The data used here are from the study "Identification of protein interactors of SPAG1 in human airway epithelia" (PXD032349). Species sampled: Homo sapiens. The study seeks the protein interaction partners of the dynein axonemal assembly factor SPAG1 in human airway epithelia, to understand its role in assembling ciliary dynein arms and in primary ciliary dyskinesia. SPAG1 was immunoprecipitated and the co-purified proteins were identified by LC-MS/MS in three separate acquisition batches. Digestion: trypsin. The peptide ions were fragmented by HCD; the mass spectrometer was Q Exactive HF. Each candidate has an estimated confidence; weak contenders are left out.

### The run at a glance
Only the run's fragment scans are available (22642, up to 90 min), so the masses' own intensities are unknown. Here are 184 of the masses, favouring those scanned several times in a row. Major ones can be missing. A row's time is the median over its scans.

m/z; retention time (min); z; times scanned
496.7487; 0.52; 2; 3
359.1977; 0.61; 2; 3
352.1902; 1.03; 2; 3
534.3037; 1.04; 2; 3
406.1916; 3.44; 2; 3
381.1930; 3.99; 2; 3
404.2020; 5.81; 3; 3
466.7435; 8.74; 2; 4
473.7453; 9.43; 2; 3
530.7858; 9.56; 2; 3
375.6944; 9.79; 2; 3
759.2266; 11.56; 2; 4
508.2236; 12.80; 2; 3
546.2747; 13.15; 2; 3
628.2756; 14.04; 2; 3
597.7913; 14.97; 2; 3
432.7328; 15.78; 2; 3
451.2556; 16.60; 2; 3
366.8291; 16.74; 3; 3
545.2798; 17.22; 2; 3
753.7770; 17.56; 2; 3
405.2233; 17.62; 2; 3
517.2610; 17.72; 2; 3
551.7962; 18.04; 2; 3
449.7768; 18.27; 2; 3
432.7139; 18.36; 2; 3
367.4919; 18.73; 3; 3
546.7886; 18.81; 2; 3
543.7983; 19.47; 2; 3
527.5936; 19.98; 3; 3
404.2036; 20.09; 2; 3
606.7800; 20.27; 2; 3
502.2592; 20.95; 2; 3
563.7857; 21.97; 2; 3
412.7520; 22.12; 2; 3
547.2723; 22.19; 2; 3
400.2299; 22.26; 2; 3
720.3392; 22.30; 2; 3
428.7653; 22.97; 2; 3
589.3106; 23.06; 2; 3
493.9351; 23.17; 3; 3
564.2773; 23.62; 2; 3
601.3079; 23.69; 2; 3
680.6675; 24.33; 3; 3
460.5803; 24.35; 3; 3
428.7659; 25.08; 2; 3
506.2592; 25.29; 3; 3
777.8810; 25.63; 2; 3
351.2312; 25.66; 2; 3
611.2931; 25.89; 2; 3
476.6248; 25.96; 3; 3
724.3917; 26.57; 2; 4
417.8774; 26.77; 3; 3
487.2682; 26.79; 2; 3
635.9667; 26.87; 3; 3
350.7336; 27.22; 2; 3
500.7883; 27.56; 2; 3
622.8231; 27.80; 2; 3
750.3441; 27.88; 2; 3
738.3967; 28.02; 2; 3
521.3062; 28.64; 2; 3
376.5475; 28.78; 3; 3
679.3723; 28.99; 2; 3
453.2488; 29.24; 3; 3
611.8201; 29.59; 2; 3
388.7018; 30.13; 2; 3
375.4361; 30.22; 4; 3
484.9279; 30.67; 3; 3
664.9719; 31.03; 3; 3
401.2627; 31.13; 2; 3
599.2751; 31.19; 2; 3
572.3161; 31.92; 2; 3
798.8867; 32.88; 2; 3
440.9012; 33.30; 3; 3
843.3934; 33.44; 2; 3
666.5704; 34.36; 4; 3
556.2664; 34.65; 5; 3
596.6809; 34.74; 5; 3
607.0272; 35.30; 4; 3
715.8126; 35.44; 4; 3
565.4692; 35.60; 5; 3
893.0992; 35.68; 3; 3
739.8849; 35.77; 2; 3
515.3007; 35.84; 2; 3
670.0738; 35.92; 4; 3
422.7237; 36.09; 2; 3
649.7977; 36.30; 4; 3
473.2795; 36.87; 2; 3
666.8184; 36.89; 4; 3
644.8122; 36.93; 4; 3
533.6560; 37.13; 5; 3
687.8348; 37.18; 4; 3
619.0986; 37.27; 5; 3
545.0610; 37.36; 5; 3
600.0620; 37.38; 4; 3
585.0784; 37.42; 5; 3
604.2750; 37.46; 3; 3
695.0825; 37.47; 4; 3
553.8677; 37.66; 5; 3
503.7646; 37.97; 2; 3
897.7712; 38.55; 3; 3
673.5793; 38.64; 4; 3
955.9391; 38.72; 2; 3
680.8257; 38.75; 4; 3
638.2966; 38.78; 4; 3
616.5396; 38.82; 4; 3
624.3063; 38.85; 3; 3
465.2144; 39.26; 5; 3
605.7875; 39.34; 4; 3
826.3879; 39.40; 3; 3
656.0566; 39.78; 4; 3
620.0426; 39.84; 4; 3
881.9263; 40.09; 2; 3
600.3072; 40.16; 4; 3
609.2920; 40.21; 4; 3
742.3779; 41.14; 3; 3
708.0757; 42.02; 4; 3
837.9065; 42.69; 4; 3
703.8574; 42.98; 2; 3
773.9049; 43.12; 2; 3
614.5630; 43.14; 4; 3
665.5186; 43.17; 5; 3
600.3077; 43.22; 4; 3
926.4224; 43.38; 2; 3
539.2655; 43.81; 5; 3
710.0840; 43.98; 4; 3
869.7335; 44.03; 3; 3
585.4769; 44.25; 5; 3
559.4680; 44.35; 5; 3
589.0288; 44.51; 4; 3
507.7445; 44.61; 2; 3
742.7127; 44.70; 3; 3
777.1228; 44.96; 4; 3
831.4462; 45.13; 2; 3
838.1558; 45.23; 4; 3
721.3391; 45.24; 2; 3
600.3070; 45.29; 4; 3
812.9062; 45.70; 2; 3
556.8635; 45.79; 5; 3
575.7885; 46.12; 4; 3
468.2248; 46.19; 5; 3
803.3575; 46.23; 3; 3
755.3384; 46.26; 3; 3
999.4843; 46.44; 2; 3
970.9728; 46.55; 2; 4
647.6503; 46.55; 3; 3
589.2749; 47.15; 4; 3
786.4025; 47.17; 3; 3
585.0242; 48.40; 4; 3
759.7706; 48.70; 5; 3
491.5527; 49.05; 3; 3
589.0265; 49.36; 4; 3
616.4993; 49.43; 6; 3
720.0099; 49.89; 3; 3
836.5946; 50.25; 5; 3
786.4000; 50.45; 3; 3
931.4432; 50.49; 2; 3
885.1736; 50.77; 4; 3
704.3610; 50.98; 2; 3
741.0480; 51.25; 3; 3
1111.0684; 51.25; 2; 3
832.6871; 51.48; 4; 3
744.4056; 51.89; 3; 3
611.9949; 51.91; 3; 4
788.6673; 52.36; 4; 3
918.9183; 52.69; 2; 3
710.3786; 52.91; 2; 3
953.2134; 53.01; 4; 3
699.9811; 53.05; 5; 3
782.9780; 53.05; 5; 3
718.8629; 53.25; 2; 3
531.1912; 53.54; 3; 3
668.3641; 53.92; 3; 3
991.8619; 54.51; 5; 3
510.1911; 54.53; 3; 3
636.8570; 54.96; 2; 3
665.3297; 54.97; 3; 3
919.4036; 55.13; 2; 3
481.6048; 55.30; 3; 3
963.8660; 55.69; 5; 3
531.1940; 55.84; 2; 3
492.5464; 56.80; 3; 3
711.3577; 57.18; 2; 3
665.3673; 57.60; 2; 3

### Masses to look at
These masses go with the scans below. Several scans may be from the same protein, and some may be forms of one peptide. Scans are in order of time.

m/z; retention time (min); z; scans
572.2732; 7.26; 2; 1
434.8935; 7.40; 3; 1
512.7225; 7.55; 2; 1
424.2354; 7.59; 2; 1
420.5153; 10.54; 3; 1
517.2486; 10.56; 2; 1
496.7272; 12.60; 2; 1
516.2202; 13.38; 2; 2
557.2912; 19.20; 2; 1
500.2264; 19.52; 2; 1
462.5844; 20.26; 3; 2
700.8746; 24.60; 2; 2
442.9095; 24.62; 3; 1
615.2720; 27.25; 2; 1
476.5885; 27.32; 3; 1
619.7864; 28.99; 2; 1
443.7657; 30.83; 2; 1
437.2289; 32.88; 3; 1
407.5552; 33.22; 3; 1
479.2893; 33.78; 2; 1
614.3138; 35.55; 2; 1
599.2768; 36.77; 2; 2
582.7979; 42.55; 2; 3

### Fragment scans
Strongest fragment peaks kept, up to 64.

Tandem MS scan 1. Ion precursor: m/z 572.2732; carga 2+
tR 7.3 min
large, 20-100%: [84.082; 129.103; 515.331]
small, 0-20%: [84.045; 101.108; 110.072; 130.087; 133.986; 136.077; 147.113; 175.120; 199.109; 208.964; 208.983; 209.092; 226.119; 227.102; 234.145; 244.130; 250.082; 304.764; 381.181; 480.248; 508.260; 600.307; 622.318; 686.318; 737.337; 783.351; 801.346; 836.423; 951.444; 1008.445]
Peak assignments:
* 147.11 = y1 +K
* 234.15 = y2 +S
* 381.18 = y3 +M[Oxidation]
* 686.32 = y6 +AAY
* 801.35 = y7 +D
* 244.13 = b2 +KD
* 129.10 = y1-H2O
* 130.09 = y1-NH3
* 480.25 = y4-CH4SO
* 622.32 = y6-CH4SO
* 951.44 = y9-CH4SO
* 226.12 = b2-H2O
* 227.10 = b2-NH3
* 101.11 = a1
* 84.08 = immonium K-NH3
* 136.08 = immonium Y
Sequence: KDVDAAYM[Oxidation]SK [99%]

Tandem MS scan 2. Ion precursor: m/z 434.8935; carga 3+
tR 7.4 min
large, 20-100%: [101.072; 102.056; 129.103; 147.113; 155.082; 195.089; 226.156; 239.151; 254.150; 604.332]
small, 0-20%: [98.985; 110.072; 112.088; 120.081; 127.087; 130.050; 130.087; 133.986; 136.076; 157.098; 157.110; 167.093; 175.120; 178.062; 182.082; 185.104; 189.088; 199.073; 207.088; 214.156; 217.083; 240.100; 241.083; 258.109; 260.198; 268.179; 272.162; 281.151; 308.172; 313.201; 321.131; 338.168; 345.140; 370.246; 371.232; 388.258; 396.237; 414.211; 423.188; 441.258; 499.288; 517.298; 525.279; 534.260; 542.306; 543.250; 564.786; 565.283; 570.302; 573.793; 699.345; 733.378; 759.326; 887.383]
Peak assignments:
* 147.11 = y1 +K
* 260.20 = y2 +I
* 388.26 = y3 +Q
* 517.30 = y4 +E
* 604.33 = y5 +S
* 733.38 = y6 +E
* 573.79 = y9++ +RQE
* 157.10 = b1 +[Carbamidomethyl]-V
* 313.20 = b2 +R
* 441.26 = b3 +Q
* 570.30 = b4 +E
* 699.35 = b5 +E
* 130.09 = y1-NH3
* 370.25 = y3-H2O
* 371.23 = y3-NH3
* 499.29 = y4-H2O
* 564.79 = y9-H2O++
* 565.28 = y9-NH3++
* 129.10 = a1
* 542.31 = a4
* 345.14 = internal SEQ
* 414.21 = internal RQE
* 101.07 = immonium Q
* 102.06 = immonium E
* 112.09 = immonium R-NH3
Sequence: [Carbamidomethyl]-VRQEESEQIK [85%]; or none of these [15%]

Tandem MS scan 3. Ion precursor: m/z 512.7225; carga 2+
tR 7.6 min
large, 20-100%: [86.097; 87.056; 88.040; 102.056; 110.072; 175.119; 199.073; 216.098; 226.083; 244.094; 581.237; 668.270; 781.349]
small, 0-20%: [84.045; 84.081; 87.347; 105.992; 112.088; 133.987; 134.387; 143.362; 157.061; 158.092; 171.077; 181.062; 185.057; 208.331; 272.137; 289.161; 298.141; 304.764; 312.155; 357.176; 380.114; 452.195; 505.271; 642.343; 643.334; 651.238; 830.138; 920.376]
Peak assignments:
* 175.12 = y1 +R
* 289.16 = y2 +N
* 452.20 = y3 +M[Dioxidation]
* 581.24 = y4 +E
* 668.27 = y5 +S
* 781.35 = y6 +I
* 244.09 = b2 +NE
* 357.18 = b3 +I
* 158.09 = y1-NH3
* 272.14 = y2-NH3
* 651.24 = y5-NH3
* 226.08 = b2-H2O
* 87.06 = a1
* 216.10 = a2
* 380.11 = internal SEM[Dioxidation]
* 84.05 = immonium E-H2O
* 86.10 = immonium L/I
* 102.06 = immonium E
* 112.09 = immonium R-NH3
Sequence: NEISEM[Dioxidation]NR [90%]

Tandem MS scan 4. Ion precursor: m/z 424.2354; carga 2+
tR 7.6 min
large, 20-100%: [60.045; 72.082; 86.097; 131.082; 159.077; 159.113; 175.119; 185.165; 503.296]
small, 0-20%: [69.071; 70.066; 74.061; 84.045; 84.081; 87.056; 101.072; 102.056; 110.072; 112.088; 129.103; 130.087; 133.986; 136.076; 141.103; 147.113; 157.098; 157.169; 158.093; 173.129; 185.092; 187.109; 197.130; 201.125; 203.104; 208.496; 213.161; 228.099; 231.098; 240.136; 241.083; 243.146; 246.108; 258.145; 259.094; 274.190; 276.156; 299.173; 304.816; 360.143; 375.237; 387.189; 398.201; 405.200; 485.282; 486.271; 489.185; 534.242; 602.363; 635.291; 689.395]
Peak assignments:
* 175.12 = y1 +R
* 274.19 = y2 +V
* 375.24 = y3 +T
* 503.30 = y4 +Q
* 602.36 = y5 +V
* 689.40 = y6 +S
* 159.08 = b2 +SA
* 246.11 = b3 +S
* 158.09 = y1-NH3
* 485.28 = y4-H2O
* 486.27 = y4-NH3
* 243.15 = y4-H2O++
* 228.10 = b3-H2O
* 60.05 = a1
* 131.08 = a2
* 159.11 = internal SV-CO
* 173.13 = internal TV-CO
* 187.11 = internal SV
* 201.13 = internal TV
* 240.14 = internal ASV-H2O
* 258.15 = internal ASV
* 72.08 = immonium V
* 74.06 = immonium T
* 84.05 = immonium Q-NH3
* 101.07 = immonium Q
* 112.09 = immonium R-NH3
Sequence: SASVQTVR [99%]

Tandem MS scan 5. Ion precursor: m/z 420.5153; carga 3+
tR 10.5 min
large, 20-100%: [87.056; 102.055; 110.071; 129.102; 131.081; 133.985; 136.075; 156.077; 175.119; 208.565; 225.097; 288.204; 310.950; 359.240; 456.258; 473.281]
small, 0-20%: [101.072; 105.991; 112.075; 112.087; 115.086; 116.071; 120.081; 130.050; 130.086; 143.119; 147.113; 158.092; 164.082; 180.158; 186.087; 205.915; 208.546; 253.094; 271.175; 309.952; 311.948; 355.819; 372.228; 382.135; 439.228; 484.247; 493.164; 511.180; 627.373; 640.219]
Peak assignments:
* 175.12 = y1 +R
* 288.20 = y2 +L
* 359.24 = y3 +A
* 473.28 = y4 +N
* 253.09 = b2 +N[Deamidated]H
* 382.14 = b3 +E
* 511.18 = b4 +E
* 640.22 = b5 +E
* 158.09 = y1-NH3
* 271.18 = y2-NH3
* 456.26 = y4-NH3
* 493.16 = b4-H2O
* 225.10 = a2
* 186.09 = internal NA
* 87.06 = immonium N
* 102.06 = immonium E
* 110.07 = immonium H
* 112.09 = immonium R-NH3
Sequence: N[Deamidated]HEEEM[Oxidation]NALR [99%]

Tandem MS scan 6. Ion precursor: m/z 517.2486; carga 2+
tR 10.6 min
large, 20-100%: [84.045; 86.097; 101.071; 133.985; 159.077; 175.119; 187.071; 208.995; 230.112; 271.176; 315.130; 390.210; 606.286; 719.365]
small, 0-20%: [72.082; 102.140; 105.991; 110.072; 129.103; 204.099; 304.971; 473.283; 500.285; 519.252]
Peak assignments:
* 175.12 = y1 +R
* 390.21 = y4 +GAS
* 519.25 = y5 +E
* 606.29 = y6 +S
* 719.37 = y7 +I
* 187.07 = b2 +DA
* 315.13 = b3 +Q
* 159.08 = a2
* 84.05 = immonium E-H2O
* 86.10 = immonium L/I
* 101.07 = immonium Q
Sequence: DAQISEGASR [99%]

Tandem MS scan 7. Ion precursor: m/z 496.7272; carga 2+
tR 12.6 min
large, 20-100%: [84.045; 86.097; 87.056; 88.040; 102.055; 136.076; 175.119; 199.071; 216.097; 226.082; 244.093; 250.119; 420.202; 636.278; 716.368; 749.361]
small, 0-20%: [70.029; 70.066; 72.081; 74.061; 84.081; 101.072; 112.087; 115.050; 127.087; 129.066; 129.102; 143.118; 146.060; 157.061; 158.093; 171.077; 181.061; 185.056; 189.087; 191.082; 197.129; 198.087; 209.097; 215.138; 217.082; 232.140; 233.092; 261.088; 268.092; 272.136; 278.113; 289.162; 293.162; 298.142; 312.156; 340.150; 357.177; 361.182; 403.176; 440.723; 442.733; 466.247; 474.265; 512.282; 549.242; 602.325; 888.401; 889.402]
Compared with scan 3, this peptide measures about 31.99 Da lighter. Shared peaks include scan 3's b2, b3, y1 and y2. Moved by the same mass: scan 3's y3 to 420.20, y4 to 549.24, y5 to 636.28, y6 to 749.36.
Peak assignments:
* 175.12 = y1 +R
* 289.16 = y2 +N
* 420.20 = y3 +M
* 549.24 = y4 +E
* 636.28 = y5 +S
* 749.36 = y6 +I
* 244.09 = b2 +NE
* 357.18 = b3 +I
* 158.09 = y1-NH3
* 272.14 = y2-NH3
* 403.18 = y3-NH3
* 226.08 = b2-H2O
* 340.15 = b3-NH3
* 87.06 = a1
* 216.10 = a2
* 189.09 = internal SE-CO
* 199.07 = internal SE-H2O
* 217.08 = internal SE
* 261.09 = internal EM
* 84.05 = immonium E-H2O
* 86.10 = immonium L/I
* 102.06 = immonium E
* 112.09 = immonium R-NH3
Sequence: NEISEMNR [99%]

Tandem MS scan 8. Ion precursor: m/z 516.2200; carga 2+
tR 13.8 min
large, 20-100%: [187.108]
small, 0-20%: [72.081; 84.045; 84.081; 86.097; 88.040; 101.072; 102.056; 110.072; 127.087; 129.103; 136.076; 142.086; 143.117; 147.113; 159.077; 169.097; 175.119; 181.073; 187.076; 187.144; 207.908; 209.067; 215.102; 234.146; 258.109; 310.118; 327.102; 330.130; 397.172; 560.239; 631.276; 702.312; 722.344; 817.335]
Peak assignments:
* 147.11 = y1 +K
* 234.15 = y2 +S
* 397.17 = y3 +M[Dioxidation]
* 560.24 = y4 +Y
* 631.28 = y5 +A
* 702.31 = y6 +A
* 817.34 = y7 +D
* 215.10 = b2 +DV
* 330.13 = b3 +D
* 129.10 = y1-H2O
* 88.04 = a1
* 187.11 = a2
* 258.11 = internal DAA
* 327.10 = internal YM[Dioxidation]
* 72.08 = immonium V
* 84.08 = immonium K-NH3
* 136.08 = immonium Y
Sequence: DVDAAYM[Dioxidation]SK [90%]

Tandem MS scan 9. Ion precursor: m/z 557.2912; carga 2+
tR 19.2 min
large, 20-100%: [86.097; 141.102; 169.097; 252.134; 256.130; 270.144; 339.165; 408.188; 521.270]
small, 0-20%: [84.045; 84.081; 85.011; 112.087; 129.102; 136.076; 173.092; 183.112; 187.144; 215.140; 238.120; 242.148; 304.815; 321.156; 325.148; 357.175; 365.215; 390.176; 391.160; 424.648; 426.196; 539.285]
Peak assignments: no ion series assigned
Sequence: unknown

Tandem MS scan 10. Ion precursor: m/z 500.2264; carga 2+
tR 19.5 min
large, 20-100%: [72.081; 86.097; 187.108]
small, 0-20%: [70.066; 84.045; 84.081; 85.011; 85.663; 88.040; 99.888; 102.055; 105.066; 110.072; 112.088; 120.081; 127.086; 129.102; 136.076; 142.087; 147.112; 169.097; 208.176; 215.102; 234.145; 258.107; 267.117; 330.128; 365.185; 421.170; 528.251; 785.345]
Relative to scan 8, this peptide measures about 31.99 Da lighter. The peaks in common include that scan's b2, b3, y1 and y2. Moved by the same mass: that scan's y3 to 365.19, y4 to 528.25, y7 to 785.35.
Peak assignments:
* 147.11 = y1 +K
* 234.15 = y2 +S
* 365.19 = y3 +M
* 528.25 = y4 +Y
* 785.35 = y7 +DAA
* 215.10 = b2 +DV
* 330.13 = b3 +D
* 129.10 = y1-H2O
* 88.04 = a1
* 187.11 = a2
* 258.11 = internal DAA
* 421.17 = internal DAAY
* 72.08 = immonium V
* 84.08 = immonium K-NH3
* 136.08 = immonium Y
Sequence: DVDAAYMSK [99%]

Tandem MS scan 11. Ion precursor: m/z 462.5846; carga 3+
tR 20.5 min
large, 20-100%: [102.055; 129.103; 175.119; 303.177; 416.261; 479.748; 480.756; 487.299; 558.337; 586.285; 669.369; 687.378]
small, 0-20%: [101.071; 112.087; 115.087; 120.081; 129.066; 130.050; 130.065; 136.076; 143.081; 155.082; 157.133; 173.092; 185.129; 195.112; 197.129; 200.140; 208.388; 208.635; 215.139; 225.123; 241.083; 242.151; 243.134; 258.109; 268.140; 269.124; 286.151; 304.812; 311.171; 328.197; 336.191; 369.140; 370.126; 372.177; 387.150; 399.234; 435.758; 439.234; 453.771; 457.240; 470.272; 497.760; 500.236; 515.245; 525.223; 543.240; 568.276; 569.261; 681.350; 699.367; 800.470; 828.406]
Peak assignments:
* 175.12 = y1 +R
* 303.18 = y2 +Q
* 416.26 = y3 +L
* 208.64 = y3++
* 487.30 = y4 +A
* 558.34 = y5 +A
* 687.38 = y6 +E
* 800.47 = y7 +L
* 200.14 = b2 +AK
* 328.20 = b3 +Q
* 457.24 = b4 +E
* 586.29 = b5 +E
* 699.37 = b6 +L
* 828.41 = b7 +E
* 286.15 = y2-NH3
* 399.23 = y3-NH3
* 470.27 = y4-NH3
* 669.37 = y6-H2O
* 311.17 = b3-NH3
* 439.23 = b4-H2O
* 568.28 = b5-H2O
* 569.26 = b5-NH3
* 681.35 = b6-H2O
* 115.09 = internal AA-CO
* 143.08 = internal AA
* 157.13 = internal AL-CO
* 185.13 = internal AL
* 215.14 = internal EL-CO
* 225.12 = internal EL-H2O
* 242.15 = internal LQ
* 243.13 = internal EL
* 258.11 = internal QE
* 369.14 = internal QEE-H2O
* 372.18 = internal EEL
* 387.15 = internal QEE
* 500.24 = internal QEEL
* 515.25 = internal KQEE
* 101.07 = immonium Q
* 102.06 = immonium E
* 112.09 = immonium R-NH3
Sequence: AKQEELEAALQR [98%]

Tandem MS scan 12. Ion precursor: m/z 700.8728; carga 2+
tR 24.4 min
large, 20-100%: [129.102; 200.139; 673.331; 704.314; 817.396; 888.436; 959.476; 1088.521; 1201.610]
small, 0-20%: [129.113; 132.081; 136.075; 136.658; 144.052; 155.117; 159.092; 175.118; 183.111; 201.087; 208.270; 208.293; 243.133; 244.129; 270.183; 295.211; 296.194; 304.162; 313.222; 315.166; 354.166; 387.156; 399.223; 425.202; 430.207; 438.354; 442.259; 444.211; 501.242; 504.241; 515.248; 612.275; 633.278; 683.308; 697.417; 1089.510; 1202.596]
Peak assignments:
* 175.12 = y1 +R
* 304.16 = y2 +E
* 504.24 = y4 +AE
* 633.28 = y5 +E
* 704.31 = y6 +A
* 817.40 = y7 +I
* 888.44 = y8 +A
* 959.48 = y9 +A
* 1088.52 = y10 +E
* 1201.61 = y11 +L
* 200.14 = b2 +AK
* 313.22 = b3 +L
* 442.26 = b4 +E
* 697.42 = b7 +AAI
* 183.11 = b2-NH3
* 295.21 = b3-H2O
* 296.19 = b3-NH3
* 201.09 = internal EA
* 243.13 = internal LE
* 129.11 = immonium R
Sequence: AKLEAAIAEAEER [99%]

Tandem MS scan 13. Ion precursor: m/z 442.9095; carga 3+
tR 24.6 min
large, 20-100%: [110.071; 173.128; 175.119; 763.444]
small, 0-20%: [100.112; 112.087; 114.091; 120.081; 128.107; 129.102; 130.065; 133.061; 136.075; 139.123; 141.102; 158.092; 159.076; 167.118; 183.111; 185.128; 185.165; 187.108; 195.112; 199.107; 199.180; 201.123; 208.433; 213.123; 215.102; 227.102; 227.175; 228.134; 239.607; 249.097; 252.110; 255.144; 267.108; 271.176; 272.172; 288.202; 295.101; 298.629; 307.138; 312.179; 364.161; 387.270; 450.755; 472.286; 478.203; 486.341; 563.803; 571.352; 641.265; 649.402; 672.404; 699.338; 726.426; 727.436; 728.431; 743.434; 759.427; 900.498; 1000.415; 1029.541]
Peak assignments:
* 175.12 = y1 +R
* 288.20 = y2 +L
* 387.27 = y3 +V
* 486.34 = y4 +V
* 649.40 = y5 +Y
* 763.44 = y6 +N
* 900.50 = y7 +H
* 450.76 = y7++
* 1029.54 = y8 +E
* 563.80 = y9++ +P
* 201.12 = b2 +SL
* 158.09 = y1-NH3
* 271.18 = y2-NH3
* 183.11 = b2-H2O
* 173.13 = a2
* 199.11 = internal PE-CO
* 227.10 = internal PE
* 249.10 = internal EH-H2O
* 252.11 = internal HN
* 267.11 = internal EH
* 364.16 = internal PEH
* 478.20 = internal PEHN
* 641.27 = internal PEHNY
* 110.07 = immonium H
* 112.09 = immonium R-NH3
* 136.08 = immonium Y
Sequence: SLPEHNYVVLR [99%]

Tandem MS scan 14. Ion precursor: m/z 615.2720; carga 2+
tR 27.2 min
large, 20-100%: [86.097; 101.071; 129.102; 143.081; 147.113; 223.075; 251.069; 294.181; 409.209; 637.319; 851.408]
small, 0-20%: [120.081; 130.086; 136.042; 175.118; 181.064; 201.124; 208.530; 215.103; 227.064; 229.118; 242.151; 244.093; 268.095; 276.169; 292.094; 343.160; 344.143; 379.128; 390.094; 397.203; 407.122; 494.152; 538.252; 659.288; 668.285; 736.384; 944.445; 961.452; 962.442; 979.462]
Peak assignments:
* 147.11 = y1 +K
* 294.18 = y2 +F
* 409.21 = y3 +D
* 538.25 = y4 +E
* 637.32 = y5 +V
* 736.38 = y6 +V
* 851.41 = y7 +D
* 979.46 = y8 +Q
* 251.07 = b2 +SM[Dioxidation]
* 379.13 = b3 +Q
* 494.15 = b4 +D
* 129.10 = y1-H2O
* 130.09 = y1-NH3
* 276.17 = y2-H2O
* 961.45 = y8-H2O
* 962.44 = y8-NH3
* 223.08 = a2
* 201.12 = internal VE-CO
* 215.10 = internal DV
* 229.12 = internal VE
* 244.09 = internal QD
* 292.09 = internal M[Dioxidation]Q
* 343.16 = internal QDV
* 344.14 = internal VED
* 407.12 = internal M[Dioxidation]QD
* 101.07 = immonium Q
* 120.08 = immonium F
Sequence: SM[Dioxidation]QDVVEDFK [90%]

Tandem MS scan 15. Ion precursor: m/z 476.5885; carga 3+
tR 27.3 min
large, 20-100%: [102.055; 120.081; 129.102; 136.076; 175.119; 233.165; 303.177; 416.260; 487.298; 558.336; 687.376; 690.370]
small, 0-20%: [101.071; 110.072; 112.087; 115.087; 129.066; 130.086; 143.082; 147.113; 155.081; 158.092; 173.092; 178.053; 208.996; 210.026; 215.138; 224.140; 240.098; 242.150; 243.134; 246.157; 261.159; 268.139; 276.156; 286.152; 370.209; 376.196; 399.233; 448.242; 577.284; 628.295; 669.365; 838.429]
Compared with scan 11, this peptide measures about 42.01 Da heavier. Recurring here: scan 11's y1, y2, y3, y4, y5 and y6. Shifted by that mass: that scan's b2 to 242.15, b3 to 370.21, b5 to 628.30.
Peak assignments:
* 175.12 = y1 +R
* 303.18 = y2 +Q
* 416.26 = y3 +L
* 487.30 = y4 +A
* 558.34 = y5 +A
* 687.38 = y6 +E
* 242.15 = b2 +[Acetyl]-AK
* 370.21 = b3 +Q
* 628.30 = b5 +EE
* 158.09 = y1-NH3
* 286.15 = y2-NH3
* 399.23 = y3-NH3
* 669.37 = y6-H2O
* 224.14 = b2-H2O
* 115.09 = internal AA-CO
* 143.08 = internal AA
* 215.14 = internal EL-CO
* 243.13 = internal EL
* 101.07 = immonium Q
* 102.06 = immonium E
* 112.09 = immonium R-NH3
Sequence: [Acetyl]-AKQEELEAALQR [85%]; or none of these [15%]

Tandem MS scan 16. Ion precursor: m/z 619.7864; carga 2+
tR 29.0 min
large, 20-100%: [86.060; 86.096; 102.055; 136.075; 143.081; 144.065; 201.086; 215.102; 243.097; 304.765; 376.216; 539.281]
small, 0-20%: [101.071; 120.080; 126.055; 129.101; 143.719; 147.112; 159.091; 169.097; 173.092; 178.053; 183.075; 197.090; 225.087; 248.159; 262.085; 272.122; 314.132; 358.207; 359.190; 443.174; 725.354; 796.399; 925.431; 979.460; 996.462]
Peak assignments:
* 147.11 = y1 +K
* 248.16 = y2 +T
* 376.22 = y3 +Q
* 539.28 = y4 +Y
* 725.35 = y5 +W
* 796.40 = y6 +A
* 925.43 = y7 +E
* 996.46 = y8 +A
* 243.10 = b2 +[Acetyl]-AE
* 314.13 = b3 +A
* 443.17 = b4 +E
* 129.10 = y1-H2O
* 358.21 = y3-H2O
* 359.19 = y3-NH3
* 979.46 = y8-NH3
* 225.09 = b2-H2O
* 86.06 = a1
* 215.10 = a2
* 173.09 = internal EA-CO
* 183.08 = internal EA-H2O
* 201.09 = internal EA
* 272.12 = internal AEA
* 101.07 = immonium Q
* 102.06 = immonium E
* 136.08 = immonium Y
* 159.09 = immonium W
Sequence: [Acetyl]-AEAEAWYQTK [85%]; or none of these [15%]

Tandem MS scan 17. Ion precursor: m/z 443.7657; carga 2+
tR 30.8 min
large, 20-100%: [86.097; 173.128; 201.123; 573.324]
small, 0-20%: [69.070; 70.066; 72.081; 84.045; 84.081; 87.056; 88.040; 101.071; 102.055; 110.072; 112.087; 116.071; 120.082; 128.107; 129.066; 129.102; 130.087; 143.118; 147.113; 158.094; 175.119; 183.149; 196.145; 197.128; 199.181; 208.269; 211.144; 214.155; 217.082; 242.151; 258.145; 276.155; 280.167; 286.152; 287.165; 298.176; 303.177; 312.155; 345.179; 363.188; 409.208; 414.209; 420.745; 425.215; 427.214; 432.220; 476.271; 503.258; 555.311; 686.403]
Peak assignments:
* 147.11 = y1 +K
* 276.16 = y2 +E
* 363.19 = y3 +S
* 573.32 = y5 +LP
* 287.17 = y5++
* 686.40 = y6 +L
* 201.12 = b2 +SI
* 129.10 = y1-H2O
* 130.09 = y1-NH3
* 258.15 = y2-H2O
* 345.18 = y3-H2O
* 555.31 = y5-H2O
* 173.13 = a2
* 183.15 = internal LP-CO
* 211.14 = internal LP
* 217.08 = internal SE
* 280.17 = internal LPS-H2O
* 298.18 = internal LPS
* 70.07 = immonium P
* 84.05 = immonium E-H2O
* 84.08 = immonium K-NH3
* 86.10 = immonium L/I
* 102.06 = immonium E
Sequence: SILLPSEK [55%]; or SILPLSEK [35%]
These differ by one swap of neighbours.

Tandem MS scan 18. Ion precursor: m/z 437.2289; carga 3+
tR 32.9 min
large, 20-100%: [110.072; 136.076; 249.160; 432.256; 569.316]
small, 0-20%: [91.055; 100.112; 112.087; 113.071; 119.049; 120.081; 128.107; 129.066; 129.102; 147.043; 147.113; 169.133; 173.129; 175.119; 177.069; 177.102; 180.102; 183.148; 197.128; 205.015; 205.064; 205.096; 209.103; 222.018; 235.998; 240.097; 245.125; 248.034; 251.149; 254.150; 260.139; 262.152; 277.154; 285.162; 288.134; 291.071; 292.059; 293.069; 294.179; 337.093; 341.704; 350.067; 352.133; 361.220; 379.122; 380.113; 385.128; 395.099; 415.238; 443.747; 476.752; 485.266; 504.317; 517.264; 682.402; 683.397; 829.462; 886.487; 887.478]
Peak assignments:
* 175.12 = y1 +R
* 262.15 = y2 +S
* 361.22 = y3 +V
* 432.26 = y4 +A
* 569.32 = y5 +H
* 285.16 = y5++
* 682.40 = y6 +L
* 341.70 = y6++
* 829.46 = y7 +F
* 415.24 = y7++
* 886.49 = y8 +G
* 443.75 = y8++
* 517.26 = y9++ +M[Oxidation]
* 277.15 = b2 +YL
* 245.13 = y2-NH3
* 485.27 = y9-CH4SO++
* 249.16 = a2
* 177.07 = internal M[Oxidation]G-CO
* 177.10 = internal GF-CO
* 205.06 = internal M[Oxidation]G
* 205.10 = internal GF
* 209.10 = internal HA
* 251.15 = internal LH
* 352.13 = internal M[Oxidation]GF
* 110.07 = immonium H
* 112.09 = immonium R-NH3
* 120.08 = immonium F
* 136.08 = immonium Y
Sequence: YLM[Oxidation]GFLHAVSR [99%]

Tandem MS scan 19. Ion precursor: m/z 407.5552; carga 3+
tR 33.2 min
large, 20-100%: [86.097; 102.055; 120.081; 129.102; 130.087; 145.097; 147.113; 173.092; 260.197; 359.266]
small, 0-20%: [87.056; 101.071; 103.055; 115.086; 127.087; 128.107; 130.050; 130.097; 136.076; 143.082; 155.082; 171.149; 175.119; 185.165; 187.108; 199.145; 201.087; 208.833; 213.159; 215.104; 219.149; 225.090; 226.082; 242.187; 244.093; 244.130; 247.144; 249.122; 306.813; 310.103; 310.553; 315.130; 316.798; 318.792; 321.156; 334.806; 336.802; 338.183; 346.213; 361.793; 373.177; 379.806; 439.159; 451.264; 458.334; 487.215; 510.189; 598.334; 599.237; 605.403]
Peak assignments:
* 147.11 = y1 +K
* 260.20 = y2 +L
* 359.27 = y3 +V
* 458.33 = y4 +V
* 605.40 = y5 +F
* 173.09 = b2 +TA
* 244.13 = b3 +A
* 487.22 = b5 +EN
* 129.10 = y1-H2O
* 130.09 = y1-NH3
* 242.19 = y2-H2O
* 155.08 = b2-H2O
* 599.24 = b6-NH3
* 145.10 = a2
* 115.09 = internal AA-CO
* 143.08 = internal AA
* 171.15 = internal VV-CO
* 185.17 = internal VL-CO
* 199.15 = internal VV
* 201.09 = internal AE
* 213.16 = internal VL
* 219.15 = internal FV-CO
* 226.08 = internal EN-H2O
* 244.09 = internal EN
* 247.14 = internal FV
* 315.13 = internal AEN
* 346.21 = internal FVV
* 86.10 = immonium L/I
* 87.06 = immonium N
* 102.06 = immonium E
* 120.08 = immonium F
Sequence: TAAENEFVVLK [75%]; or none of these [25%]

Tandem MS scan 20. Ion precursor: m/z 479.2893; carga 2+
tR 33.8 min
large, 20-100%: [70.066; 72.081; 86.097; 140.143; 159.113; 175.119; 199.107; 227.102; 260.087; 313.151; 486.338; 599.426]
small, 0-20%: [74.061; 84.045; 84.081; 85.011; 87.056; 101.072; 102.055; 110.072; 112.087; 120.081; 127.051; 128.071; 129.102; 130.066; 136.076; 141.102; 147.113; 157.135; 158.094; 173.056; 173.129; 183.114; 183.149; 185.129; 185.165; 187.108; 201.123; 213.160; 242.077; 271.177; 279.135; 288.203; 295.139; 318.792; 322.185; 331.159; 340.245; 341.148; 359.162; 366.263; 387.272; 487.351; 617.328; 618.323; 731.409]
Peak assignments:
* 175.12 = y1 +R
* 288.20 = y2 +L
* 387.27 = y3 +V
* 486.34 = y4 +V
* 599.43 = y5 +I
* 173.06 = b2 +GD
* 260.09 = b3 +S
* 158.09 = y1-NH3
* 271.18 = y2-NH3
* 242.08 = b3-H2O
* 341.15 = b4-H2O
* 159.11 = internal SV-CO
* 185.17 = internal VI-CO
* 187.11 = internal SV
* 213.16 = internal VI
* 72.08 = immonium V
* 86.10 = immonium L/I
* 112.09 = immonium R-NH3
Sequence: GDSVIVVLR [99%]

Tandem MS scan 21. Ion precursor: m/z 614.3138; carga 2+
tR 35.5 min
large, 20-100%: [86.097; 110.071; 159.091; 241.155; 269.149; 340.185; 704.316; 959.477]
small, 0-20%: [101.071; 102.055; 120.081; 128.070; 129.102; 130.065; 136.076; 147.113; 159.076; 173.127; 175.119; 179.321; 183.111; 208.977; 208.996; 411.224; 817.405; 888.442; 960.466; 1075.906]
Compared with scan 12, this peptide measures about 173.12 Da lighter. Recurring here: scan 12's y1, y6, y7, y8 and y9. Shifted by that mass: that scan's b4 to 269.15 (b2 here).
Peak assignments:
* 175.12 = y1 +R
* 704.32 = y6
* 817.41 = y7 +I
* 888.44 = y8 +A
* 959.48 = y9 +A
* 269.15 = b2 +[Delta:H(2)C(2)]-LE
* 340.19 = b3 +A
* 411.22 = b4 +A
* 241.16 = a2
* 86.10 = immonium L/I
* 102.06 = immonium E
Sequence: [Delta:H(2)C(2)]-LEAAIAEAEER [85%]; or none of these [15%]

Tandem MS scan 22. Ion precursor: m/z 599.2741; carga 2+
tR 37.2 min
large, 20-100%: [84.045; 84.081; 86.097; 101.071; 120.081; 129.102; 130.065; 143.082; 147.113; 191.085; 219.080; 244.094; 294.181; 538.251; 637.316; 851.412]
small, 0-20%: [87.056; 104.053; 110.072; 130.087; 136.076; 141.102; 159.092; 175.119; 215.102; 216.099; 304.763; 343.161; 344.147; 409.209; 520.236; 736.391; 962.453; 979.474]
Compared with scan 14, this peptide measures about 32.00 Da lighter. The peaks in common include scan 14's y1, y2, y3, y4, y5, y6, y7 and y8. Shifted by that mass: scan 14's b2 to 219.08.
Peak assignments:
* 147.11 = y1 +K
* 294.18 = y2 +F
* 409.21 = y3 +D
* 538.25 = y4 +E
* 637.32 = y5 +V
* 736.39 = y6 +V
* 851.41 = y7 +D
* 979.47 = y8 +Q
* 219.08 = b2 +SM
* 129.10 = y1-H2O
* 130.09 = y1-NH3
* 520.24 = y4-H2O
* 962.45 = y8-NH3
* 191.09 = a2
* 215.10 = internal DV
* 216.10 = internal QD-CO
* 244.09 = internal QD
* 343.16 = internal QDV
* 344.15 = internal VED
* 84.05 = immonium E-H2O
* 84.08 = immonium K-NH3
* 101.07 = immonium Q
* 104.05 = immonium M
* 120.08 = immonium F
Sequence: SMQDVVEDFK [99%]

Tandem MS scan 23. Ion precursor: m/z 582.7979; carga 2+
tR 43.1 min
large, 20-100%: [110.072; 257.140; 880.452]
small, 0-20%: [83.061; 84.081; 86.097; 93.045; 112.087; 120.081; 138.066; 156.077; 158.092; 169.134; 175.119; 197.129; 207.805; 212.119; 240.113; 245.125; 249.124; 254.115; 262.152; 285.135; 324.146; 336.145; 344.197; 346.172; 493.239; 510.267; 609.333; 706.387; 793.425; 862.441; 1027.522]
Peak assignments:
* 175.12 = y1 +R
* 262.15 = y2 +S
* 510.27 = y4 +FT
* 609.33 = y5 +V
* 706.39 = y6 +P
* 793.43 = y7 +S
* 880.45 = y8 +S
* 1027.52 = y9 +F
* 285.14 = b2 +HF
* 158.09 = y1-NH3
* 245.13 = y2-NH3
* 346.17 = y3-NH3
* 493.24 = y4-NH3
* 862.44 = y8-H2O
* 257.14 = a2
* 169.13 = internal PV-CO
* 197.13 = internal PV
* 249.12 = internal FT
* 344.20 = internal PVF
* 110.07 = immonium H
* 112.09 = immonium R-NH3
* 120.08 = immonium F
Sequence: HFSSPVFTSR [90%]

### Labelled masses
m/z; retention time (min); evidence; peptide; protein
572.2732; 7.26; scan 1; KDVDAAYM[Oxidation]SK; KRT7 (or a close relative)
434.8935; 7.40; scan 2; [Carbamidomethyl]-VRQEESEQIK; KRT7 (or a close relative)
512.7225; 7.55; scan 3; NEISEM[Dioxidation]NR; KRT7 (or a close relative)
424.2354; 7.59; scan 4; SASVQTVR; ARHGAP8
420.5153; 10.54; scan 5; N[Deamidated]HEEEM[Oxidation]NALR; KRT14 (or a close relative), a contaminant
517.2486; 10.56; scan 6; DAQISEGASR; LAMC2
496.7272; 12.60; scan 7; NEISEMNR; KRT7 (or a close relative)
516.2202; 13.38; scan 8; DVDAAYM[Dioxidation]SK; KRT7 (or a close relative)
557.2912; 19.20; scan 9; unknown; -
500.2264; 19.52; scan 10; DVDAAYMSK; KRT7 (or a close relative)
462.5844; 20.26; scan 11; AKQEELEAALQR; KRT7 (or a close relative)
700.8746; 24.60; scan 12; AKLEAAIAEAEER; KRT7 (or a close relative)
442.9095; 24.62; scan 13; SLPEHNYVVLR; ARHGAP8
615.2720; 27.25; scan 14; SM[Dioxidation]QDVVEDFK; KRT7 (or a close relative)
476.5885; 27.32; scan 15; [Acetyl]-AKQEELEAALQR; KRT7 (or a close relative)
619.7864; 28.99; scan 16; [Acetyl]-AEAEAWYQTK; KRT7 (or a close relative)
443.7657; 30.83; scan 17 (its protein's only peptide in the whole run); SILLPSEK (uncertain); SORBS1, if the peptide is right (rests on one peptide)
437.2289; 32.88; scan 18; YLM[Oxidation]GFLHAVSR; ARHGAP8
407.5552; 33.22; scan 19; TAAENEFVVLK (uncertain); KRT7 (or a close relative), if the peptide is right
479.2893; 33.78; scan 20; GDSVIVVLR; SNRPD2
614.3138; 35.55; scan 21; [Delta:H(2)C(2)]-LEAAIAEAEER; KRT7 (or a close relative)
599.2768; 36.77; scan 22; SMQDVVEDFK; KRT7 (or a close relative)
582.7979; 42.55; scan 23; HFSSPVFTSR; KRT7 (or a close relative)

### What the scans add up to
- Scans 1, 2, 3, 7, 8, 10, 11, 12, 14, 15, 16, 21, 22 and 23: 10 peptides of Keratin, type II cytoskeletal 7 (KRT7, P08729). These scans cover residues 4-13, 87-96, 168-177, 199-208, 277-286, 306-313, 330-342 and 352-363 of its 469 residues. 1 of the peptides could also come from a close relative. Scan 19 may belong here too.
- Scans 4, 13 and 18: 3 peptides of Rho GTPase-activating protein 8 (ARHGAP8, P85298). These scans cover residues 265-272 and 340-361 of its 464 residues.